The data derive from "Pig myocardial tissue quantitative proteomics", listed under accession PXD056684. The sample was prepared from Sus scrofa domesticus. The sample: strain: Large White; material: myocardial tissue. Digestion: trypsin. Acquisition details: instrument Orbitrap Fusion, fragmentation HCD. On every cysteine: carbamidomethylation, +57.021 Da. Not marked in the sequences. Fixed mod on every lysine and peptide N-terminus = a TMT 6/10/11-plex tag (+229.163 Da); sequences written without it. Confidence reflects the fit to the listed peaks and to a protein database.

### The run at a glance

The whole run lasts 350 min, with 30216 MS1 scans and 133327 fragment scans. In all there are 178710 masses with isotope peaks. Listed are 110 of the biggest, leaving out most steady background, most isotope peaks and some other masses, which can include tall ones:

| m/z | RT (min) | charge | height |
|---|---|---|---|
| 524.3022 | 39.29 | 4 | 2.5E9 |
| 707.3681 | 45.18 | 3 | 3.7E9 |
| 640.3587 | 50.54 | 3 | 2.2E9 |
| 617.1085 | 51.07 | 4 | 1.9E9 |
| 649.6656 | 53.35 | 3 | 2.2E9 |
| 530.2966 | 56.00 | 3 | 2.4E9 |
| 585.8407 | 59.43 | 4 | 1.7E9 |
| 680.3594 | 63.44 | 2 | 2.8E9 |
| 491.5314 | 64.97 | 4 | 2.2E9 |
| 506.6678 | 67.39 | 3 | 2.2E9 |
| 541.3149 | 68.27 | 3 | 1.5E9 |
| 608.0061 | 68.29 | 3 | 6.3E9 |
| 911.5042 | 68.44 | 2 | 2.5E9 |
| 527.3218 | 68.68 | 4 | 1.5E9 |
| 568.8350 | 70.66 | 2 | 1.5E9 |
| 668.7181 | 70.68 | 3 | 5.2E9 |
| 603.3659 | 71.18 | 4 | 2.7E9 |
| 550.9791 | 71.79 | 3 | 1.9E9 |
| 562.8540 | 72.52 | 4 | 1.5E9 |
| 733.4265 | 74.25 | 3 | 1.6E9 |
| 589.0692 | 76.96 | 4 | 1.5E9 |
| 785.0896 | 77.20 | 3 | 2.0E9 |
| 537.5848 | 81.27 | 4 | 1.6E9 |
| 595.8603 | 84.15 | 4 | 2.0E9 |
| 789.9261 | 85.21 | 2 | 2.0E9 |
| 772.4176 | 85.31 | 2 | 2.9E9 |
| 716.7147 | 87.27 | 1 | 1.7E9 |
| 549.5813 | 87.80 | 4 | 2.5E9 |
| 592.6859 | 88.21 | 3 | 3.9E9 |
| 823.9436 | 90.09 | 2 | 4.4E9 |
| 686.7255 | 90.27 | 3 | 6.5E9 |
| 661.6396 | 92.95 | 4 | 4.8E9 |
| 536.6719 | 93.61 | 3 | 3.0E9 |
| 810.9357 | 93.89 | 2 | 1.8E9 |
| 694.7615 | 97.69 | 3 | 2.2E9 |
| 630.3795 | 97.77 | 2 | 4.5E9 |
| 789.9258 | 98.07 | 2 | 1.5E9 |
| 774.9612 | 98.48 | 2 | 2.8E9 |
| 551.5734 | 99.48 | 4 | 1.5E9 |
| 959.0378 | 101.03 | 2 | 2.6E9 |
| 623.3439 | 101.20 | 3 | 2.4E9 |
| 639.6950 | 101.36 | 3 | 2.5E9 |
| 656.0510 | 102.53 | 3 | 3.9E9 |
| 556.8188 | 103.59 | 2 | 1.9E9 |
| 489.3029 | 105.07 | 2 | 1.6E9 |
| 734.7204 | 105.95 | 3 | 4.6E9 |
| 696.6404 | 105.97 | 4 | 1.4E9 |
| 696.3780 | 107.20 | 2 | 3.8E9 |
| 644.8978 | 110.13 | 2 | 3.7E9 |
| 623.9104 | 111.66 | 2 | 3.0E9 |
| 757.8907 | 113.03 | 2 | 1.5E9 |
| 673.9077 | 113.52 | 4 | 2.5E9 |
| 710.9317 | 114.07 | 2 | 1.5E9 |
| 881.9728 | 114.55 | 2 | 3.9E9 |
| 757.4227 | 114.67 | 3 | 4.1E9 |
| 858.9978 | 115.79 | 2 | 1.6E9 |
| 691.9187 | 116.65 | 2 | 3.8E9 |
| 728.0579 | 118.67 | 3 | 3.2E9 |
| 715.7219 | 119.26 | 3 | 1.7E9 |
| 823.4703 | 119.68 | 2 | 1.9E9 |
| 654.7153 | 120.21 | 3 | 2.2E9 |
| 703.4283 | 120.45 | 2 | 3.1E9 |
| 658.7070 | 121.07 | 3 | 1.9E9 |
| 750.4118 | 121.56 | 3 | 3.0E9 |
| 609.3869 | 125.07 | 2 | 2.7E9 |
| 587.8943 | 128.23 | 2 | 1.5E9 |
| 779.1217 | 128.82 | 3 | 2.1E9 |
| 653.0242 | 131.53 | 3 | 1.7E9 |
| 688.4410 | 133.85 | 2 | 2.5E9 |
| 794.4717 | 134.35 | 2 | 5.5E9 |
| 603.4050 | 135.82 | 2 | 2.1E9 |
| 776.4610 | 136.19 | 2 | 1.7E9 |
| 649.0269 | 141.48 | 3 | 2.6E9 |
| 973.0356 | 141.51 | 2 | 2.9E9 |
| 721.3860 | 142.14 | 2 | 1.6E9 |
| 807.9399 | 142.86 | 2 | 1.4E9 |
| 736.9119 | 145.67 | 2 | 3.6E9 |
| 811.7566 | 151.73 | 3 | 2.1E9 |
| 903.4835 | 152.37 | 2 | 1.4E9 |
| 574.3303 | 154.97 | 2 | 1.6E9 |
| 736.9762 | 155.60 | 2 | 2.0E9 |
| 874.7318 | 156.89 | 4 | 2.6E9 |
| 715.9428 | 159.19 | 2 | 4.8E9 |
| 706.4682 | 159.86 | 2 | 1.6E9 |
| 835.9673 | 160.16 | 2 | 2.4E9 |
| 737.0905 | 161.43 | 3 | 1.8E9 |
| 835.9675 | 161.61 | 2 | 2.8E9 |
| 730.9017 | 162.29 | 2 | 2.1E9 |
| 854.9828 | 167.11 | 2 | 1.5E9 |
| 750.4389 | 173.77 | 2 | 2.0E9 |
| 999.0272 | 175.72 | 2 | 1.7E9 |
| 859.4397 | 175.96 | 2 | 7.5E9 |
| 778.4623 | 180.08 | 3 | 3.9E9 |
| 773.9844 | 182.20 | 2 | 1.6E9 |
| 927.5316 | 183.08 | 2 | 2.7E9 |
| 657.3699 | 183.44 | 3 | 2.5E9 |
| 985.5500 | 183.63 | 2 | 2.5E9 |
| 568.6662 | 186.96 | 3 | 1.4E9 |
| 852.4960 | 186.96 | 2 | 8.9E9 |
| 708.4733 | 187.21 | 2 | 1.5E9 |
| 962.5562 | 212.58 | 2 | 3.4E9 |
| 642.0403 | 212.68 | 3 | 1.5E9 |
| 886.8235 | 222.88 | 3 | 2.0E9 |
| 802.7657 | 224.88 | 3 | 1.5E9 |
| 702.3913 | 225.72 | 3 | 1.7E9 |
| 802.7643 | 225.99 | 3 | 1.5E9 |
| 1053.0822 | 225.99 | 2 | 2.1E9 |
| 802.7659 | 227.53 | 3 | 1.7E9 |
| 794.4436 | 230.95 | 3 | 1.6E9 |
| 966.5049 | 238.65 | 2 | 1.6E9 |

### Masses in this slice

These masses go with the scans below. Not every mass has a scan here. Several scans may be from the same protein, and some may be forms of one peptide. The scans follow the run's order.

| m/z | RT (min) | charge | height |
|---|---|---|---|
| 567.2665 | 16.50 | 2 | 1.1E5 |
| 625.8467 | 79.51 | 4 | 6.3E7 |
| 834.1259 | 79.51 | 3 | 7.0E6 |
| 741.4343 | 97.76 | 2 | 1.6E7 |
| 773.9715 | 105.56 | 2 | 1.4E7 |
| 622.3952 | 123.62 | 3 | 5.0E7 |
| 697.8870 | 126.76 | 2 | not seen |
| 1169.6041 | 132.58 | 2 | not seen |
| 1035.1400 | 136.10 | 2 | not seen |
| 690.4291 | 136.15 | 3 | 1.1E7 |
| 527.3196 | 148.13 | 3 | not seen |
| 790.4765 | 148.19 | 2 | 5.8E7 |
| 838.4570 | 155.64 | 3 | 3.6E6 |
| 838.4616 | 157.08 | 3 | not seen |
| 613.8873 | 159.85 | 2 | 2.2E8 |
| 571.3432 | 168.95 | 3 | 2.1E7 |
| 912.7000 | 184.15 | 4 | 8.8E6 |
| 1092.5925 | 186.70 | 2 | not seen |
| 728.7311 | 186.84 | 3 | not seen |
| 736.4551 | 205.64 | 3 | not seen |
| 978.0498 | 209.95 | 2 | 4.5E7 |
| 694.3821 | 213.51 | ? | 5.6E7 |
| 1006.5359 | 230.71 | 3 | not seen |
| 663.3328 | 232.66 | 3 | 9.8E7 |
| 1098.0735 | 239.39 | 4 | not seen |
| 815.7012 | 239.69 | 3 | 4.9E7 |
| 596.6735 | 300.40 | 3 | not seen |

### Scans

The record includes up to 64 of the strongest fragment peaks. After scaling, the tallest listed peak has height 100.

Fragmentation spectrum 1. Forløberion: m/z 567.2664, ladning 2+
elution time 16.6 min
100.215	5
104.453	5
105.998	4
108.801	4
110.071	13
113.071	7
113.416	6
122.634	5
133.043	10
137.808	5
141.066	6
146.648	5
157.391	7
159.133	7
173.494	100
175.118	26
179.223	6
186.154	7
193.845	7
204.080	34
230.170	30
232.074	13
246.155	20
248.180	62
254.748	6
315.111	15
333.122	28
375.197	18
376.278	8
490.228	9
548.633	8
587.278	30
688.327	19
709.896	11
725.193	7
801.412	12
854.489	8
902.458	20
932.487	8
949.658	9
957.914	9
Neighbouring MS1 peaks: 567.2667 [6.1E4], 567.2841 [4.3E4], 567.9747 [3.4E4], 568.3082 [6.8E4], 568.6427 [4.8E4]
Putative IDs: not identified

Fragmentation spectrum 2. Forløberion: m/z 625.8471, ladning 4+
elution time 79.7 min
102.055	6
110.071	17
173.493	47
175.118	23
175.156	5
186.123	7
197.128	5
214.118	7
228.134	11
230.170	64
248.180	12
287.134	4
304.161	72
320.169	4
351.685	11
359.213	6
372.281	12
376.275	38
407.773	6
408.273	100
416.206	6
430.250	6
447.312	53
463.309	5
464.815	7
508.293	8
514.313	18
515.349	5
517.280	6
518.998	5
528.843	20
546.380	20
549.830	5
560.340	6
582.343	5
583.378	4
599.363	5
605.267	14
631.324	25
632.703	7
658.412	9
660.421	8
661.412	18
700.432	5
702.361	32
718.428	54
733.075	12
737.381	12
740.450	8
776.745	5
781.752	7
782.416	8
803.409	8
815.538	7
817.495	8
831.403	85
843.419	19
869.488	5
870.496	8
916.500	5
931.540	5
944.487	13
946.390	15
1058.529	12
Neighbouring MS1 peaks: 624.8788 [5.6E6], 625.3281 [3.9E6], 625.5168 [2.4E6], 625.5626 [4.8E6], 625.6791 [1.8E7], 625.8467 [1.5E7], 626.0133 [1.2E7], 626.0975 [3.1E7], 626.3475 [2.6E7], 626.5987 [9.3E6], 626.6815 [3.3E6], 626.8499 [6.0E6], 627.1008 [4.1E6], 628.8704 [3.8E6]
Putative IDs:
1) IKDPDAVKPEDWDER (99%)
From: Calreticulin (CALR, P28491)
Ions assigned: [(408.273, "b3++"), (304.161, "y2"), (230.170, "whole tag"), (175.118, "y1"), (843.419, "y12++"), (514.313, "b5++"), (946.390, "y7"), (605.267, "y4"), (737.381, "y10++"), (733.075, "b13+++"), (740.450, "int(PDAVK)"), (815.538, "b3"), (632.703, "b11+++"), (102.055, "imm E"), (599.363, "b7++"), (549.830, "b6++"), (518.998, "b8+++"), (287.134, "y2-NH3")]

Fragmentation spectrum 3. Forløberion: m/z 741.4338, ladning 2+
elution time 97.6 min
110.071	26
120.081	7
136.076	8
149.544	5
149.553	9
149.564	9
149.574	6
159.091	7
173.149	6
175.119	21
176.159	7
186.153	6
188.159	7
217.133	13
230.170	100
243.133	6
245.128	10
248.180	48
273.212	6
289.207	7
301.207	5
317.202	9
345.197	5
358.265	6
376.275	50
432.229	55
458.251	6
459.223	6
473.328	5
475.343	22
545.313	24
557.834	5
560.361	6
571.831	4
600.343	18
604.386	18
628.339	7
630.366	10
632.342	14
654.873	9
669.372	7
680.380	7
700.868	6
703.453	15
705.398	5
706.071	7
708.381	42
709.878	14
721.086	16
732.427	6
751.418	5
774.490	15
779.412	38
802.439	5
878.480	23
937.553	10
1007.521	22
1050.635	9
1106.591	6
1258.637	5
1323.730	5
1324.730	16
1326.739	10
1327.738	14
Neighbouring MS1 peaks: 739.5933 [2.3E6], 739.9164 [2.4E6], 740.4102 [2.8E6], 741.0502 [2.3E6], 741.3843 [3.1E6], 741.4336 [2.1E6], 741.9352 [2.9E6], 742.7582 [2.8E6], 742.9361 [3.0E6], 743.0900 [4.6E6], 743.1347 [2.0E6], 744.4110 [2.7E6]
Putative IDs:
1) SDLYAVEVK (99%)
From: Omega-amidase NIT2 (A0A8D1E837)
Ions assigned: [(230.170, "whole tag"), (432.229, "b2"), (376.275, "y1"), (708.381, "b4"), (779.412, "b5"), (545.313, "b3"), (878.480, "b6"), (475.343, "y2"), (1007.521, "b7"), (604.386, "y3"), (774.490, "y5"), (703.453, "y4"), (937.553, "y6"), (1050.635, "y7"), (317.202, "b1"), (136.076, "imm Y"), (680.380, "a4"), (289.207, "a1"), (732.427, "precursor-H2O++"), (1106.591, "b8"), (358.265, "y1-H2O"), (751.418, "a5")]

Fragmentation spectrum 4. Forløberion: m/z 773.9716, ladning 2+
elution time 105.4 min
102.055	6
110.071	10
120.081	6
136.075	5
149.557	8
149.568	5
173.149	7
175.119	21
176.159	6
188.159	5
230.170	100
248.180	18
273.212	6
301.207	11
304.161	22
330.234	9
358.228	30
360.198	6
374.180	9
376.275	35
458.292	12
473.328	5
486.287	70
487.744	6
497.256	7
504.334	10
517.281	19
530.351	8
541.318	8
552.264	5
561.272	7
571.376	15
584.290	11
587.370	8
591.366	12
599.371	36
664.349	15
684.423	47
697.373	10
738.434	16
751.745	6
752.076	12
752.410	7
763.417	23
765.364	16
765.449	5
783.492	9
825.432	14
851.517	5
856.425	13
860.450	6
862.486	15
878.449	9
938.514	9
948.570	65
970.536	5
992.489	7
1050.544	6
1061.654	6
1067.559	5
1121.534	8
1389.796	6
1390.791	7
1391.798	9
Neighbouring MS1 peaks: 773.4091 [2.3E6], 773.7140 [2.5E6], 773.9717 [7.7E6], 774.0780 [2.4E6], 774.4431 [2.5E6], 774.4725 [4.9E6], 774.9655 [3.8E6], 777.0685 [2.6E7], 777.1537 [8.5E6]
Putative IDs:
1) QQIPIFSQK (99%)
From: Omega-amidase NIT2 (A0A8D1E837)
Ions assigned: [(230.170, "whole tag"), (486.287, "b2"), (948.570, "y6"), (599.371, "b3"), (376.275, "y1"), (358.228, "b1"), (738.434, "y4"), (571.376, "a3"), (458.292, "a2"), (591.366, "y3"), (504.334, "y2"), (330.234, "a1"), (1061.654, "y7"), (120.081, "imm F"), (851.517, "y5")]
Probable second peptide in the scan: ATDFVVPGPGK (2+, m/z 773.45): b3 517.281, y3 530.351, y4 587.370, b4 664.349, y5 684.423, b5 763.417, y6 783.492, b6 862.486

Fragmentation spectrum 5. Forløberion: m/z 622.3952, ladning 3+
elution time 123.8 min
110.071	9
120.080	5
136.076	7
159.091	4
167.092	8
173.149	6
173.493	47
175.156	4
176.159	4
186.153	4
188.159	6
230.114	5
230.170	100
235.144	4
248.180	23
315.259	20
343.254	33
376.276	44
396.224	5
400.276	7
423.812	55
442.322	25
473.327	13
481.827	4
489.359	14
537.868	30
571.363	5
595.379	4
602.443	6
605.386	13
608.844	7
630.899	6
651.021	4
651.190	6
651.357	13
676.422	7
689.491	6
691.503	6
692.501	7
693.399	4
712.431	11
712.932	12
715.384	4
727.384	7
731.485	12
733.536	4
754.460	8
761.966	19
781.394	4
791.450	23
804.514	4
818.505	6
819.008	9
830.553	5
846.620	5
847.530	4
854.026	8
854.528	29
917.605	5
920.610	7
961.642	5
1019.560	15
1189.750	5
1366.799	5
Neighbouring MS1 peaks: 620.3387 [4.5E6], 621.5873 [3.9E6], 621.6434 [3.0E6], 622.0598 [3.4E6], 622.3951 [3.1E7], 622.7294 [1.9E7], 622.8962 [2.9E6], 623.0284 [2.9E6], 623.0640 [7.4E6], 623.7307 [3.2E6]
Putative IDs:
1) IVYADIDLKK (99%)
From: Omega-amidase NIT2 (A0A8D1E837)
Ions assigned: [(230.170, "whole tag"), (423.812, "y3++"), (376.276, "y1"), (343.254, "b1"), (537.868, "y5++"), (442.322, "b2"), (791.450, "b5"), (315.259, "a1"), (761.966, "y9++"), (1019.560, "b7"), (605.386, "b3"), (712.932, "y8++ M+1"), (712.431, "y8++"), (676.422, "b4"), (136.076, "imm Y"), (630.899, "y7++"), (1189.750, "y6"), (961.642, "y4"), (846.620, "y3"), (595.379, "y6++"), (733.536, "y2")]

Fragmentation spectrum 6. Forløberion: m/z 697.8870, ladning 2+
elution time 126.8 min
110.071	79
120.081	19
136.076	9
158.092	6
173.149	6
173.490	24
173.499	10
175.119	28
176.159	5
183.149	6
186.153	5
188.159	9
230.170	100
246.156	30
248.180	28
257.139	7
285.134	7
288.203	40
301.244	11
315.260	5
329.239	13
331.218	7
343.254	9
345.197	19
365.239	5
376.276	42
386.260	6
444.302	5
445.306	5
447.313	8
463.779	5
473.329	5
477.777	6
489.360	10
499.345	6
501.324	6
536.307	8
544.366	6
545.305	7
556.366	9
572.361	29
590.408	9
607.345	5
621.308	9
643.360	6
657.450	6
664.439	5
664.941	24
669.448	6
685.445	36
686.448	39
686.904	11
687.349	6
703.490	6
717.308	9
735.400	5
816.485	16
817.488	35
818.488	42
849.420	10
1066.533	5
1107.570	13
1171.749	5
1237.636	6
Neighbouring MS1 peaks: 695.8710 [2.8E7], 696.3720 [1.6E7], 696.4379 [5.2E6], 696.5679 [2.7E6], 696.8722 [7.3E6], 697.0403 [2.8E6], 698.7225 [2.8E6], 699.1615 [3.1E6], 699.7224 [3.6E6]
Putative IDs:
1) VGLGICYDIR (99%)
From: Omega-amidase NIT2 (A0A8D1E837)
Ions assigned: [(230.170, "whole tag"), (288.203, "y2"), (175.119, "y1"), (1107.570, "b8"), (329.239, "b1"), (301.244, "a1"), (136.076, "imm Y"), (556.366, "b4"), (386.260, "b2"), (158.092, "y1-NH3"), (499.345, "b3"), (669.448, "b5"), (1066.533, "y9")]

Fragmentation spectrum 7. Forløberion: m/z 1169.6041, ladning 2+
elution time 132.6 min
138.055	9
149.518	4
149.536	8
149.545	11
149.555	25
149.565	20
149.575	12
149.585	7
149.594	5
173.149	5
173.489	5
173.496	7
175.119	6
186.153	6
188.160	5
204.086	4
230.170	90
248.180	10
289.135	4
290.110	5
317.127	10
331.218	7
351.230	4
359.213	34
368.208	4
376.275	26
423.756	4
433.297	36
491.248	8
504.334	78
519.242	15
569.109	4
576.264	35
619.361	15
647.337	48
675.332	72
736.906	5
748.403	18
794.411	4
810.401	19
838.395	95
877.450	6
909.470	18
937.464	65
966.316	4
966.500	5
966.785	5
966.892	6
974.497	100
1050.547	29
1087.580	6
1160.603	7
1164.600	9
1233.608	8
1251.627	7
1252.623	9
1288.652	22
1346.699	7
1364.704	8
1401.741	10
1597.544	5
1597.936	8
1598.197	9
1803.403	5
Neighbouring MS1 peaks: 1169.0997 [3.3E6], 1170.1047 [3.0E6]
Putative IDs:
1) ECGVYVIGGSIPEEDAGK (99%)
From: Omega-amidase NIT2 (A0A8D1E837)
Ions assigned: [(974.497, "y7"), (838.395, "b5"), (230.170, "whole tag"), (504.334, "y3"), (675.332, "b4"), (937.464, "b6"), (647.337, "a4"), (433.297, "y2"), (576.264, "b3"), (359.213, "b1"), (1050.547, "b7"), (376.275, "y1"), (1288.652, "y11"), (810.401, "a5"), (748.403, "y5"), (909.470, "a6"), (619.361, "y4"), (519.242, "b2"), (1401.741, "y12"), (317.127, "int(CGV)"), (1252.623, "b10 M+1"), (1164.600, "b9"), (1233.608, "b10-H2O"), (491.248, "a2"), (1364.704, "b11"), (1346.699, "b11-H2O"), (331.218, "a1"), (1160.603, "precursor-H2O++"), (1251.627, "b10"), (1087.580, "y8"), (877.450, "y6")]

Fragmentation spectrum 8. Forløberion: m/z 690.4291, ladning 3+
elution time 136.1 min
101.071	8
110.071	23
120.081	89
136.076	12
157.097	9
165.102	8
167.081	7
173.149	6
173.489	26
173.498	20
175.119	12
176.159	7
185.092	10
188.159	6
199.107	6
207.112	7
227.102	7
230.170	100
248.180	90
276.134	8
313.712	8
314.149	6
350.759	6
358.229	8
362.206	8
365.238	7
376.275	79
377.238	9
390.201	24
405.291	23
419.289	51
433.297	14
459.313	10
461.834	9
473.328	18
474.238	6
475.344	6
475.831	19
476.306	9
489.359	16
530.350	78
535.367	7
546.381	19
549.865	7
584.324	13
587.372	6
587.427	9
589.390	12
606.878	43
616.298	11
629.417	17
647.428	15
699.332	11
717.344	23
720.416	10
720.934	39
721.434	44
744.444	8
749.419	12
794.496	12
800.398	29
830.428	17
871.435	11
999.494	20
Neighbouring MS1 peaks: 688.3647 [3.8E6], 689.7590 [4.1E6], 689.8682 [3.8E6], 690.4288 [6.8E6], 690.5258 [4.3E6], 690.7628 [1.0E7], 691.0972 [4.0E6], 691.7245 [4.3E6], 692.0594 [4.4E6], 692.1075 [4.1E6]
Putative IDs:
1) KLHLFDIDVPGK (99%)
From: Omega-amidase NIT2 (A0A8D1E837)
Ions assigned: [(230.170, "whole tag"), (120.081, "imm F"), (376.275, "y1"), (530.350, "y3"), (419.289, "b3++"), (721.434, "b8++ M+1"), (606.878, "b6++"), (720.934, "b8++"), (110.071, "imm H"), (475.831, "b4++"), (629.417, "y4"), (433.297, "y2"), (587.427, "b1"), (744.444, "y5"), (350.759, "b2++")]
Probable second peptide in the scan: AGPETDAQFQFTGIK (3+, m/z 690.04): b2 358.229, y2 489.359, y3 546.381, b4 584.324, y4 647.428, y5 794.496, b6 800.398, b7 871.435, b8 999.494

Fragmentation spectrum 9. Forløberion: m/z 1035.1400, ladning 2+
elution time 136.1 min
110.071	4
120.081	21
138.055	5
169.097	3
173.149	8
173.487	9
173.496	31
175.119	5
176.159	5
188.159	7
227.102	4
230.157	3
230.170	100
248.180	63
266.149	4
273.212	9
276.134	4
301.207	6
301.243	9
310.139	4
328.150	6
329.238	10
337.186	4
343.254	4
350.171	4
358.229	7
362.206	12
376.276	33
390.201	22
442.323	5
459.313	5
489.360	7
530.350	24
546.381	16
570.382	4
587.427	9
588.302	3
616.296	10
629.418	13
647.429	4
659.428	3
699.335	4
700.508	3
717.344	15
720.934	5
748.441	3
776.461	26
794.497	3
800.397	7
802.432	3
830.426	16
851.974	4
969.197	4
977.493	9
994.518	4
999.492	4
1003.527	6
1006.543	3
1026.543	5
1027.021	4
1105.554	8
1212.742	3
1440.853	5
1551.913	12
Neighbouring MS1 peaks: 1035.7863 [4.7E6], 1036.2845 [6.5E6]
Same neutral mass as scan 8, at another charge and at about the same time. Recurring here: that scan's b1, b8++, y1, y3 and y4.
Putative IDs:
1) KLHLFDIDVPGK (99%)
From: Omega-amidase NIT2 (A0A8D1E837)
Ions assigned: [(230.170, "whole tag"), (376.276, "y1"), (530.350, "y3"), (120.081, "imm F"), (629.418, "y4"), (587.427, "b1"), (1440.853, "b8"), (720.934, "b8++"), (110.071, "imm H"), (700.508, "b2"), (1212.742, "b6")]
Probable second peptide in the scan: AGPETDAQFQFTGIK (2+, m/z 1034.56): b2 358.229, y2 489.360, y3 546.381, y4 647.429, y5 794.497, b6 800.397, b8 999.492

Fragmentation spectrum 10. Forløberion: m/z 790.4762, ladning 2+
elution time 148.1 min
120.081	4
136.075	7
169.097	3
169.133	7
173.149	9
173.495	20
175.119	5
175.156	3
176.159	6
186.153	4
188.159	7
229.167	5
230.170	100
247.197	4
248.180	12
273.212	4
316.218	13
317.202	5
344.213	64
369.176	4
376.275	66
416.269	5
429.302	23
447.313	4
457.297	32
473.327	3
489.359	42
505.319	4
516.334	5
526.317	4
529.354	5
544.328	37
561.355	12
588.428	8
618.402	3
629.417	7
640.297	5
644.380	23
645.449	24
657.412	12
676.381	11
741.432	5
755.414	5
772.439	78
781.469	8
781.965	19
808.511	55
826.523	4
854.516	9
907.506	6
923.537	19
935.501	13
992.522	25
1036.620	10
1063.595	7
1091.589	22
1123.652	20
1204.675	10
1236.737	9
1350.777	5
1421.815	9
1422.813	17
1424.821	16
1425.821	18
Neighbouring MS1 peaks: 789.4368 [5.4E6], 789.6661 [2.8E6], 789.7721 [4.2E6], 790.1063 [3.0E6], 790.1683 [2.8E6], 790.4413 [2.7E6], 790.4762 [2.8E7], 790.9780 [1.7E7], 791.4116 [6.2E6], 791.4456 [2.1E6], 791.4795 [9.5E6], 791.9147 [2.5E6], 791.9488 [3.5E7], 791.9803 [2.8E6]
Putative IDs:
1) NLSLDYGVLK (99%)
From: Peroxiredoxin-2 (PRDX2, P52552)
Ions assigned: [(230.170, "whole tag"), (772.439, "b5"), (376.275, "y1"), (344.213, "b1"), (808.511, "y5"), (489.359, "y2"), (544.328, "b3"), (457.297, "b2"), (992.522, "b7"), (645.449, "y4"), (429.302, "a2"), (1091.589, "b8"), (1123.652, "y8"), (923.537, "y6"), (781.965, "precursor-NH3++"), (316.218, "a1"), (935.501, "b6"), (657.412, "b4"), (1036.620, "y7"), (1204.675, "b9"), (1236.737, "y9"), (588.428, "y3"), (781.469, "precursor-H2O++"), (136.075, "imm Y"), (629.417, "a4"), (1063.595, "a8"), (907.506, "a6"), (516.334, "a3"), (755.414, "b5-NH3"), (526.317, "b3-H2O")]

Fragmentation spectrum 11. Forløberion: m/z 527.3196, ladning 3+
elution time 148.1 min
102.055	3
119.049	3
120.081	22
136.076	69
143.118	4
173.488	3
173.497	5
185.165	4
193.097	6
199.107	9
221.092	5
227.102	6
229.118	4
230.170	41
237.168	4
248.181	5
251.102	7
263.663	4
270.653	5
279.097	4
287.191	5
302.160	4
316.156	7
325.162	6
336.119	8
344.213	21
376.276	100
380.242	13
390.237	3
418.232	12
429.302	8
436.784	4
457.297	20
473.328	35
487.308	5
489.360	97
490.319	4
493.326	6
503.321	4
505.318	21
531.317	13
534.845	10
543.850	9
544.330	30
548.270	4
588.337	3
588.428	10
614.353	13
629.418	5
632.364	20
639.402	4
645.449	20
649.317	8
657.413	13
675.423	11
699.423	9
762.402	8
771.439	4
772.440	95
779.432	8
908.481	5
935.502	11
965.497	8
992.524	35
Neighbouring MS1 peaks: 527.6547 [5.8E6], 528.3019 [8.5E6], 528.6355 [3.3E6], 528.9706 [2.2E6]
Same neutral mass as scan 10, at another charge and at about the same time. Recurring here: scan 10's b4, b5, b6, b7, y1, y2, y3 and y4.
Putative IDs:
1) NLSLDYGVLK (99%)
From: Peroxiredoxin-2 (PRDX2, P52552)
Ions assigned: [(376.276, "y1"), (489.360, "y2"), (772.440, "b5"), (136.076, "imm Y"), (230.170, "whole tag"), (992.524, "b7"), (544.330, "b3"), (344.213, "b1"), (645.449, "y4"), (457.297, "b2"), (657.413, "b4"), (935.502, "b6"), (588.428, "y3"), (336.119, "int(DYG)"), (429.302, "a2"), (251.102, "int(DY-CO)"), (193.097, "int(YG-CO)"), (221.092, "int(YG)"), (629.418, "a4"), (229.118, "int(LD)"), (279.097, "int(DY)"), (639.402, "b4-H2O")]
Probable second peptide in the scan: GMITFEGLEK (3+, m/z 528.30): b2 418.232, y2 505.318, b3 531.317, b4 632.364, y4 675.423, b5 779.432, b6 908.481, b7 965.497

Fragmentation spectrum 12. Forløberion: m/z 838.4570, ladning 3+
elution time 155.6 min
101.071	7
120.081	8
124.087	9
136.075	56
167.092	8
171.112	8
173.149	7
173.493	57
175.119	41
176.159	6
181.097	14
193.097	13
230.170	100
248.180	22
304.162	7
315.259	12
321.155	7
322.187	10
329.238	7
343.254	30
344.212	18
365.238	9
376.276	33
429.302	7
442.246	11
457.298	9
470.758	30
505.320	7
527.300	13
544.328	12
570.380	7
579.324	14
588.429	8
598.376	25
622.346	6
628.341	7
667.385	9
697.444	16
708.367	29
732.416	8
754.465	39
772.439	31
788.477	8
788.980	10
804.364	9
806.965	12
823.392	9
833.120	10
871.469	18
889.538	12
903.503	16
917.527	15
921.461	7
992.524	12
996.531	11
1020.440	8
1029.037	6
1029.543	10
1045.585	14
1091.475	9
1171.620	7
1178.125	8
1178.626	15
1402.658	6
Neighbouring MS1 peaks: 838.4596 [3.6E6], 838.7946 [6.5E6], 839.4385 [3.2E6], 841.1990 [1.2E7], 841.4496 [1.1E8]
Compared with scan 10, the neutral mass is about 933.41 Da heavier. The peaks in common include that scan's b1, b2, b3, b5 and b7.
Putative IDs:
1) NLSLDYGVLKEDEGIAYR (99%)
From: Peroxiredoxin-2 (PRDX2, P52552)
Ions assigned: [(230.170, "whole tag"), (136.075, "imm Y"), (175.119, "y1"), (772.439, "b5"), (708.367, "y6"), (344.212, "b1"), (871.469, "y13++"), (903.503, "b12++"), (579.324, "y5"), (527.300, "b3-NH3"), (992.524, "b7"), (544.328, "b3"), (996.531, "b14++"), (1029.543, "y16++ M+1"), (823.392, "y7"), (457.298, "b2"), (429.302, "a2"), (321.155, "y2-NH3"), (1029.037, "y16++")]
Probable second peptide in the scan: IPSAVGYQPTLATDM[+15.9949]GTMQER (3+, m/z 837.75): y2 304.162, b4 598.376, b5 697.444, b6 754.465, b7 917.527, b8 1045.585

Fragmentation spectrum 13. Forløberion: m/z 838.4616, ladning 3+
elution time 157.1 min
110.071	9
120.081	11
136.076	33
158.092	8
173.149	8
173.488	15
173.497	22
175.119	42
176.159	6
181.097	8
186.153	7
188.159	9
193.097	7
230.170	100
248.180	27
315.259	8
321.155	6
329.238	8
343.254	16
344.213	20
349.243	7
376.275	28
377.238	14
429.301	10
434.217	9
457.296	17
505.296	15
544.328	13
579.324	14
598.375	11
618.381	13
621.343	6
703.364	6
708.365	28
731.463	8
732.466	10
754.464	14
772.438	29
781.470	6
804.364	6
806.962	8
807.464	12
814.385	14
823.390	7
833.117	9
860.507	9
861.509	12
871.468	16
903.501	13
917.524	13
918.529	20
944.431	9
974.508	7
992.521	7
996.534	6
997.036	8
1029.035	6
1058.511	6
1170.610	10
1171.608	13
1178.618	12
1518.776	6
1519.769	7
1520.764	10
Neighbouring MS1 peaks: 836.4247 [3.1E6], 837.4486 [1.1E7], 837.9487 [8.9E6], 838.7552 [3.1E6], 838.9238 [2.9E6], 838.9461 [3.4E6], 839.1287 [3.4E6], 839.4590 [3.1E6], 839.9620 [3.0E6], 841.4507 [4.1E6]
Same precursor as scan 12. Shared peaks include that scan's b12++, b14++, y1, y5, y6, y7, y13++ and y16++.
Putative IDs:
1) NLSLDYGVLKEDEGIAYR (99%)
From: Peroxiredoxin-2 (PRDX2, P52552)
Ions assigned: [(230.170, "whole tag"), (175.119, "y1"), (136.076, "imm Y"), (772.438, "b5"), (708.365, "y6"), (344.213, "b1"), (457.296, "b2"), (871.468, "y13++"), (579.324, "y5"), (544.328, "b3"), (903.501, "b12++"), (429.301, "a2"), (997.036, "b14++ M+1"), (158.092, "y1-NH3"), (992.521, "b7"), (974.508, "b7-H2O"), (823.390, "y7"), (321.155, "y2-NH3"), (781.470, "b10++"), (996.534, "b14++"), (1029.035, "y16++")]
Probable second peptide in the scan: FQLLEGPPEAMGR (2+, m/z 837.45): y4 434.217, b2 505.296, b3 618.381, b4 731.463, y8 814.385, b5 860.507, b6 917.524

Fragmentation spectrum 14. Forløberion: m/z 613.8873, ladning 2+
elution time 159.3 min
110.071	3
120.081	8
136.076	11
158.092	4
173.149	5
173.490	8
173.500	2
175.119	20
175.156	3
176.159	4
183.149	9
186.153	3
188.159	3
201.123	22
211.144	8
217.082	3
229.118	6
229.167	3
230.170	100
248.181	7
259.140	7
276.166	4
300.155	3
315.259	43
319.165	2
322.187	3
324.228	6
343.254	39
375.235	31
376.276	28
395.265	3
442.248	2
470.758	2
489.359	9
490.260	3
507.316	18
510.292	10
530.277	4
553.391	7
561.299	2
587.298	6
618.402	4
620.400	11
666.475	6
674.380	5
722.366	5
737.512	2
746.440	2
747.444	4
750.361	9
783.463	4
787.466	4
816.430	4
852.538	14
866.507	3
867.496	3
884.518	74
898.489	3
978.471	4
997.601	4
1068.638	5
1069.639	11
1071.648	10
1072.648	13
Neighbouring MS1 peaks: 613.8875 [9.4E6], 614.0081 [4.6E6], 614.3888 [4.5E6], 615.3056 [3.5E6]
Putative IDs:
1) IPLLADVTR (99%)
From: Peroxiredoxin-2 (PRDX2, P52552)
Ions assigned: [(230.170, "whole tag"), (884.518, "y8"), (315.259, "a1"), (343.254, "b1"), (375.235, "y3"), (201.123, "int(VT)"), (175.119, "y1"), (852.538, "b6"), (510.292, "int(PLLAD)"), (183.149, "int(PL-CO)"), (211.144, "int(PL)"), (553.391, "b3"), (259.140, "y2-NH3"), (666.475, "b4"), (324.228, "int(PLL)"), (674.380, "y6"), (787.466, "y7"), (158.092, "y1-NH3"), (276.166, "y2"), (867.496, "y8-NH3"), (300.155, "int(LAD)"), (395.265, "int(PLLA)"), (866.507, "y8-H2O"), (490.260, "y4"), (737.512, "b5"), (561.299, "y5")]
Probable second peptide in the scan: NADGYIDLEELK (3+, m/z 613.33): y1 376.276, y2 489.359, b3 530.277, b4 587.298, y3 618.402, y4 747.444, b5 750.361, b7 978.471

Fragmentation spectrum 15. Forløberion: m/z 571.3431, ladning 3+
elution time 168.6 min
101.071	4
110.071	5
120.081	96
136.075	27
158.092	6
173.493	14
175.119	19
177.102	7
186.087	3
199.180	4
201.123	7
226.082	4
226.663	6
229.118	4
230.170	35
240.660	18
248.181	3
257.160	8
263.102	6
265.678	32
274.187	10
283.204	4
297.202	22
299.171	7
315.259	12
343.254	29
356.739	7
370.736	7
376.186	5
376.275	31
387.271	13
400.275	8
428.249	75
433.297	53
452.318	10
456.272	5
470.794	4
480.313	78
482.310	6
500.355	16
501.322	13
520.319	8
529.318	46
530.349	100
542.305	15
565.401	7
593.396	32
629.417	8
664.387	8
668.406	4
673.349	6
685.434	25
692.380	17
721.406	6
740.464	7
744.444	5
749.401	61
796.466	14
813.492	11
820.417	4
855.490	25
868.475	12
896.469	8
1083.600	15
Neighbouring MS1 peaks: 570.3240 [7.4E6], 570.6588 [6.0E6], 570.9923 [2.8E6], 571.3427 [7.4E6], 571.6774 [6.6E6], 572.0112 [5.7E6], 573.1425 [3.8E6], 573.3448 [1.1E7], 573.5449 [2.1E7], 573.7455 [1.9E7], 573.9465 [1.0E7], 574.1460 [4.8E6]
Relative to scan 9, the neutral mass is about 357.26 Da lighter. Shared peaks include scan 9's y1, y3 and y4. Moved by the same mass, divided by the ion's charge: scan 9's b2 to 343.254 (b1 here), b6 to 855.490 (b5 here), b8 to 1083.600 (b7 here), b8++ to 542.305 (b7++ here).
Putative IDs:
1) LHLFDIDVPGK (99%)
From: Omega-amidase NIT2 (A0A8D1E837)
Ions assigned: [(530.349, "y3"), (120.081, "imm F"), (480.313, "b2"), (428.249, "b5++"), (433.297, "y2"), (230.170, "whole tag"), (593.396, "b3"), (265.678, "y3++"), (376.275, "y1"), (343.254, "b1"), (855.490, "b5"), (297.202, "b3++"), (240.660, "b2++"), (1083.600, "b7"), (542.305, "b7++"), (315.259, "a1"), (452.318, "a2"), (629.417, "y4"), (740.464, "b4"), (565.401, "a3"), (201.123, "int(DI-CO)"), (370.736, "b4++"), (263.102, "int(FD)"), (376.186, "int(LFD)"), (110.071, "imm H"), (744.444, "y5"), (229.118, "int(DI)")]
Probable second peptide in the scan: LGEYGFQNALIVR (3+, m/z 570.32): y1 175.119, y2 274.187, y3 387.271, b2 400.275, y4 500.355, b3 529.318, y6 685.434, b4 692.380, b5 749.401, y7 813.492, b6 896.469

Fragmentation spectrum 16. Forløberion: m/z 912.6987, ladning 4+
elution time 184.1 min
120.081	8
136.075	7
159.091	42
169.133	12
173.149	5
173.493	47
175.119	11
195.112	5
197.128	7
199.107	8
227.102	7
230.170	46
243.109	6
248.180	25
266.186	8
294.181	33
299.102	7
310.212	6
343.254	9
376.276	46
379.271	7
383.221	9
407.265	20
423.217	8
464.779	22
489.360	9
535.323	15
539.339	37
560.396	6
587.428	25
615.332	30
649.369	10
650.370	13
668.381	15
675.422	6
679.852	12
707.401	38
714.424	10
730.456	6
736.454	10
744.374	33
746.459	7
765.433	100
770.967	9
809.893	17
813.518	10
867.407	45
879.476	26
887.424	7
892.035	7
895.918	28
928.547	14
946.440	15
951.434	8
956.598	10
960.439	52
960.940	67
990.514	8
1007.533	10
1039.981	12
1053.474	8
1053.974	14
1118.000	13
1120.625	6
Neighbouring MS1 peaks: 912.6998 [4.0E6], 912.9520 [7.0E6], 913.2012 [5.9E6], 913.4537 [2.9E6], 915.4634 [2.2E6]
Putative IDs:
1) KPEDWDEEMDGEWEPPVIQNPEYK (99%)
From: Calreticulin (CALR, P28491)
Ions assigned: [(765.433, "y4"), (960.940, "b12++ M+1"), (960.439, "b12++"), (376.276, "y1"), (230.170, "whole tag"), (867.407, "b10++"), (159.091, "imm W"), (707.401, "y10++"), (539.339, "y2"), (744.374, "b8++"), (294.181, "int(PPV)"), (615.332, "b6++"), (895.918, "b11++"), (879.476, "y5"), (587.428, "b1"), (464.779, "b4++"), (407.265, "b3++"), (809.893, "b9++"), (668.381, "y3"), (535.323, "int(PPVIQ)"), (1053.974, "b13++ M+1"), (928.547, "b4"), (1118.000, "b14++"), (650.370, "y3-H2O"), (679.852, "b7++"), (169.133, "int(PV-CO)"), (813.518, "b3"), (649.369, "int(PPVIQN)"), (1007.533, "y6"), (383.221, "y4++"), (1053.474, "b13++"), (990.514, "y6-NH3"), (199.107, "int(PE-CO)"), (951.434, "b12-H2O++"), (227.102, "int(PE)"), (136.075, "imm Y"), (197.128, "int(PV)"), (243.109, "int(QN)"), (310.212, "int(PVI)"), (1120.625, "y7"), (195.112, "int(PP)")]

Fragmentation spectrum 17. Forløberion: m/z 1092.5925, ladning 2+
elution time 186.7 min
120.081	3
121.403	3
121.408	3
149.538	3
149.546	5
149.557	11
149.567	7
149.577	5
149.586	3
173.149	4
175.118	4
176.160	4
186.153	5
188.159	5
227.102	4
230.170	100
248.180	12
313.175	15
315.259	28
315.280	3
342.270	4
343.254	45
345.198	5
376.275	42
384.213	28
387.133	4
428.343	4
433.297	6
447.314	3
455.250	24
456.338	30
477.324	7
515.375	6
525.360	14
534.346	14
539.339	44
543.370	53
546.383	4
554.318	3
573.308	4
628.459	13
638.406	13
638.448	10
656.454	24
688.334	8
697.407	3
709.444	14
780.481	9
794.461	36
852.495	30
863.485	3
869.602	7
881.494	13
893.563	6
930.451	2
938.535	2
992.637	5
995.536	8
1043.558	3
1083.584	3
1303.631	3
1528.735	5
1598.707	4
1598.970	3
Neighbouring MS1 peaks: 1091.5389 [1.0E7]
Putative IDs:
1) IISLPECFNSPYGTK (99%)
From: Omega-amidase NIT2 (A0A8D1E837)
Ions assigned: [(230.170, "whole tag"), (543.370, "b3"), (343.254, "b1"), (376.275, "y1"), (794.461, "y5"), (456.338, "b2"), (315.259, "a1"), (656.454, "b4"), (534.346, "y3"), (525.360, "b3-H2O"), (628.459, "a4"), (881.494, "y6"), (638.448, "b4-H2O"), (995.536, "y7"), (477.324, "y2"), (515.375, "a3"), (1528.735, "y11"), (387.133, "int(PEC)"), (227.102, "int(PE)"), (428.343, "a2"), (1083.584, "precursor-H2O++"), (697.407, "y4"), (863.485, "y6-H2O"), (120.081, "imm F")]

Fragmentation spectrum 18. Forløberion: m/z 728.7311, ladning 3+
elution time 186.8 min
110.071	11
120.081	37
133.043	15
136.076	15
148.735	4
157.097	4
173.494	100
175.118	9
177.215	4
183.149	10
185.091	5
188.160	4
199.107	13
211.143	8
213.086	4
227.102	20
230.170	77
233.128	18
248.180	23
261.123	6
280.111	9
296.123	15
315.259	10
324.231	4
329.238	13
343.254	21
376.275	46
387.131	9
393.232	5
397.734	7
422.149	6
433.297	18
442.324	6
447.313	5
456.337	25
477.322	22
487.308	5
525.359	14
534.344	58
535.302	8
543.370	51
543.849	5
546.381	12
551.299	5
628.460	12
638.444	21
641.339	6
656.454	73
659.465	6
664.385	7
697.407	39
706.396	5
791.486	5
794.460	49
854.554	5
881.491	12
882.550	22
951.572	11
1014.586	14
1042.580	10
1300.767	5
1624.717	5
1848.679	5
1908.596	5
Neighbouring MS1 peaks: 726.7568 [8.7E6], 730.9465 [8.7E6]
Same neutral mass as scan 17, in a different charge state and at about the same time. The peaks in common include that scan's b3, b4, y1, y2, y3, y4, y5 and y6.
Putative IDs:
1) IISLPECFNSPYGTK (99%)
From: Omega-amidase NIT2 (A0A8D1E837)
Ions assigned: [(230.170, "whole tag"), (656.454, "b4"), (534.344, "y3"), (543.370, "b3"), (794.460, "y5"), (376.275, "y1"), (697.407, "y4"), (120.081, "imm F"), (456.337, "b2"), (477.322, "y2"), (882.550, "b6"), (638.444, "b4-H2O"), (343.254, "b1"), (227.102, "int(PE)"), (233.128, "int(PY-CO)"), (136.076, "imm Y"), (133.043, "imm C(cam)"), (525.359, "b3-H2O"), (1014.586, "a7"), (199.107, "int(PE-CO)"), (628.460, "a4"), (881.491, "y6"), (183.149, "int(LP-CO)"), (315.259, "a1"), (1042.580, "b7"), (387.131, "int(PEC)"), (211.143, "int(LP)"), (397.734, "y5++"), (261.123, "int(PY)"), (422.149, "int(CFN)"), (854.554, "a6"), (185.091, "int(SP)"), (157.097, "int(SP-CO)")]

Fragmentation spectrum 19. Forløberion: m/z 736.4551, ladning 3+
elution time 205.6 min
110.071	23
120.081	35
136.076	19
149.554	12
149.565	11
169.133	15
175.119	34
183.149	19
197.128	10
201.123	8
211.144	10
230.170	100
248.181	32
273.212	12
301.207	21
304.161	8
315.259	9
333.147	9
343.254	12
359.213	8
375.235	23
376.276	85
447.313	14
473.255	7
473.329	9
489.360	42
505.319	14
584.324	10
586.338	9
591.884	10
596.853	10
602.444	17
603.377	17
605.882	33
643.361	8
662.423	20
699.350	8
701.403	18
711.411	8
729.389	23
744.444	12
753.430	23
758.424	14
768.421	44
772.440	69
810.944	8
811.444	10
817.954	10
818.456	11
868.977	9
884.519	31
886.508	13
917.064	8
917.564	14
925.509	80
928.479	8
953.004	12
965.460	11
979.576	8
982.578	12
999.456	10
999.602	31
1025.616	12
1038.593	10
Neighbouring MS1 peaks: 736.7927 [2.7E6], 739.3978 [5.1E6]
Against scan 14, this peptide measures about 980.58 Da heavier. Recurring here: that scan's y1, y3 and y8.
Putative IDs:
1) EGGLGPLKIPLLADVTR (99%)
From: Peroxiredoxin-2 (PRDX2, P52552)
Ions assigned: [(230.170, "whole tag"), (175.119, "y1"), (605.882, "b8++"), (884.519, "y8"), (375.235, "y3"), (662.423, "b9++"), (917.564, "b14++ M+1"), (586.338, "b4"), (359.213, "b1"), (917.064, "b14++"), (643.361, "b5"), (473.255, "b3")]

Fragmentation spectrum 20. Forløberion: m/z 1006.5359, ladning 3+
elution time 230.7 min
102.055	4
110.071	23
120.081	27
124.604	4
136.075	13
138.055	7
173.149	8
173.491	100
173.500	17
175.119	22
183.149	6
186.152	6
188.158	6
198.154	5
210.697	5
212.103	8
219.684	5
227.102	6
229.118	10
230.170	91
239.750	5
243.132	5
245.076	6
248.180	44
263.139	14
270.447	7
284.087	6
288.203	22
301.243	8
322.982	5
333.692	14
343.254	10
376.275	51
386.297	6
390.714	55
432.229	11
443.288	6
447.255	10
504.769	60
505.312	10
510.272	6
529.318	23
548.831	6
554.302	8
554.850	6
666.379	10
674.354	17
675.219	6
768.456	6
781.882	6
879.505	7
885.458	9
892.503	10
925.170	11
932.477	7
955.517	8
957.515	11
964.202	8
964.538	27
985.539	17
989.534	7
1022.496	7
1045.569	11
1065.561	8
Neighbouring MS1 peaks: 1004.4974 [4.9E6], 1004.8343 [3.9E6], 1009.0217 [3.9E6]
Putative IDs: no reliable match

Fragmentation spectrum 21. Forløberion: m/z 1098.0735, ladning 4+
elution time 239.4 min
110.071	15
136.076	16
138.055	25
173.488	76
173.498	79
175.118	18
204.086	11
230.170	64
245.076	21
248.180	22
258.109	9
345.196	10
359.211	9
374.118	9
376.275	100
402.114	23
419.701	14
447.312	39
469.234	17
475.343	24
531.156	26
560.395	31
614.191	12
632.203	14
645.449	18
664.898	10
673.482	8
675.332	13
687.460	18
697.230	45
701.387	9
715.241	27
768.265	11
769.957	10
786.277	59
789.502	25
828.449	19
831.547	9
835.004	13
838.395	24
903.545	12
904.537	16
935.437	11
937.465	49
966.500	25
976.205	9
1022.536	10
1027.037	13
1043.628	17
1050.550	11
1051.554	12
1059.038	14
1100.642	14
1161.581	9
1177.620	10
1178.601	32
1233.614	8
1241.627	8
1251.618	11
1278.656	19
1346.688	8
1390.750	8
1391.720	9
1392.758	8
Putative IDs:
1) ECGVYVIGGSIPEEDAGKLYNTCAVFGPDGTLLAK isolated at M+1 (85%)
2) ECGVYVIGGSIPEEDAGKLYN[+0.9840]TCAVFGPDGTLLAK (5%)
The 1 Da shift has two readings: isotope or deamidation.
From: Omega-amidase NIT2 (A0A8D1E837)
Ions assigned, assuming the first: [(376.275, "y1"), (230.170, "whole tag"), (937.465, "b6"), (447.312, "y2"), (560.395, "y3"), (838.395, "b5"), (1043.628, "y8"), (136.076, "imm Y"), (1100.642, "y9"), (675.332, "b4"), (1051.554, "b7 M+1"), (1050.550, "b7"), (1251.618, "b10"), (374.118, "int(EED)"), (359.211, "b1"), (831.547, "y6"), (673.482, "y4"), (1346.688, "b11-H2O"), (1233.614, "b10-H2O")]

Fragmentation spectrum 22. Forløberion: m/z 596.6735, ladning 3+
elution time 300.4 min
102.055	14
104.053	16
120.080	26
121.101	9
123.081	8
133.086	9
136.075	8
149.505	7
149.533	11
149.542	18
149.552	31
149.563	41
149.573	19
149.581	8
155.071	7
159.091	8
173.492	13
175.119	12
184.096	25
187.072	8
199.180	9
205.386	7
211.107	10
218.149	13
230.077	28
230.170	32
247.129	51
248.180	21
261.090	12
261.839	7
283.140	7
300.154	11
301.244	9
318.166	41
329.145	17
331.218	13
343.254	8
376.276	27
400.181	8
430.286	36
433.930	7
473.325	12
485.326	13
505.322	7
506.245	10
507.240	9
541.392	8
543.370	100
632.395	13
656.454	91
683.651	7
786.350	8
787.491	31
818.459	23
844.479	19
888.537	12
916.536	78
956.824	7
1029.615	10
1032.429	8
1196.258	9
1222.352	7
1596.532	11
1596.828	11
Putative IDs: unidentified

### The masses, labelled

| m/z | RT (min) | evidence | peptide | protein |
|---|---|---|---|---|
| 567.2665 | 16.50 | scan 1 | unknown | - |
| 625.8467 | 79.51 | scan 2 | IKDPDAVKPEDWDER | CALR |
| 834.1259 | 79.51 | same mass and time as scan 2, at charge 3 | IKDPDAVKPEDWDER | CALR |
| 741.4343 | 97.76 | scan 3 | SDLYAVEVK | Omega-amidase NIT2 (A0A8D1E837) |
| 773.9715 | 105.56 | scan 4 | QQIPIFSQK | Omega-amidase NIT2 (A0A8D1E837) |
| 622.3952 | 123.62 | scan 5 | IVYADIDLKK | Omega-amidase NIT2 (A0A8D1E837) |
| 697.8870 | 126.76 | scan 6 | VGLGICYDIR | Omega-amidase NIT2 (A0A8D1E837) |
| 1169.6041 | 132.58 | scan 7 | ECGVYVIGGSIPEEDAGK | Omega-amidase NIT2 (A0A8D1E837) |
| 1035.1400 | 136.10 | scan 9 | KLHLFDIDVPGK | Omega-amidase NIT2 (A0A8D1E837) |
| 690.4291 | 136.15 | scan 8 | KLHLFDIDVPGK | Omega-amidase NIT2 (A0A8D1E837) |
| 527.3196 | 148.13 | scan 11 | NLSLDYGVLK | PRDX2 |
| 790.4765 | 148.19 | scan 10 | NLSLDYGVLK | PRDX2 |
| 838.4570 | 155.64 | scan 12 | NLSLDYGVLKEDEGIAYR | PRDX2 |
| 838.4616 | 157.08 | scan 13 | NLSLDYGVLKEDEGIAYR | PRDX2 |
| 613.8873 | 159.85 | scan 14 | IPLLADVTR | PRDX2 |
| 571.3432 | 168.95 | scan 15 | LHLFDIDVPGK | Omega-amidase NIT2 (A0A8D1E837) |
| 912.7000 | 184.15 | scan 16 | KPEDWDEEMDGEWEPPVIQNPEYK | CALR |
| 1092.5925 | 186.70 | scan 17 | IISLPECFNSPYGTK | Omega-amidase NIT2 (A0A8D1E837) |
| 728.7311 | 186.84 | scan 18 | IISLPECFNSPYGTK | Omega-amidase NIT2 (A0A8D1E837) |
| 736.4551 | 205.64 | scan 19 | EGGLGPLKIPLLADVTR | PRDX2 |
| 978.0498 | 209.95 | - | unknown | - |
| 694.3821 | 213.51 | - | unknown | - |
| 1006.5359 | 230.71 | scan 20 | unknown | - |
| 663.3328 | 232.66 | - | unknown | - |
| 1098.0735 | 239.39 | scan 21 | ECGVYVIGGSIPEEDAGKLYNTCAVFGPDGTLLAK isolated at M+1 | Omega-amidase NIT2 (A0A8D1E837) |
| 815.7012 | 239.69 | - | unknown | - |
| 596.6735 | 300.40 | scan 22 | unknown | - |

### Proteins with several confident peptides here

- Scans 2 and 16: 2 peptides of Calreticulin (CALR, P28491). These scans cover residues 208-222 and 249-272 of its 417 residues.
- Scans 3, 4, 5, 6, 7, 8, 9, 15, 17, 18 and 21: 9 peptides of Omega-amidase NIT2 (A0A8D1E837). These scans cover residues 49-63, 86-120, 123-134, 159-168, 252-261, 267-275 and 277-285 of its 287 residues.
- Scans 10, 11, 12, 13, 14 and 19: 4 peptides of Peroxiredoxin-2 (PRDX2, P52552). These scans cover residues 54-88 of its 127 residues.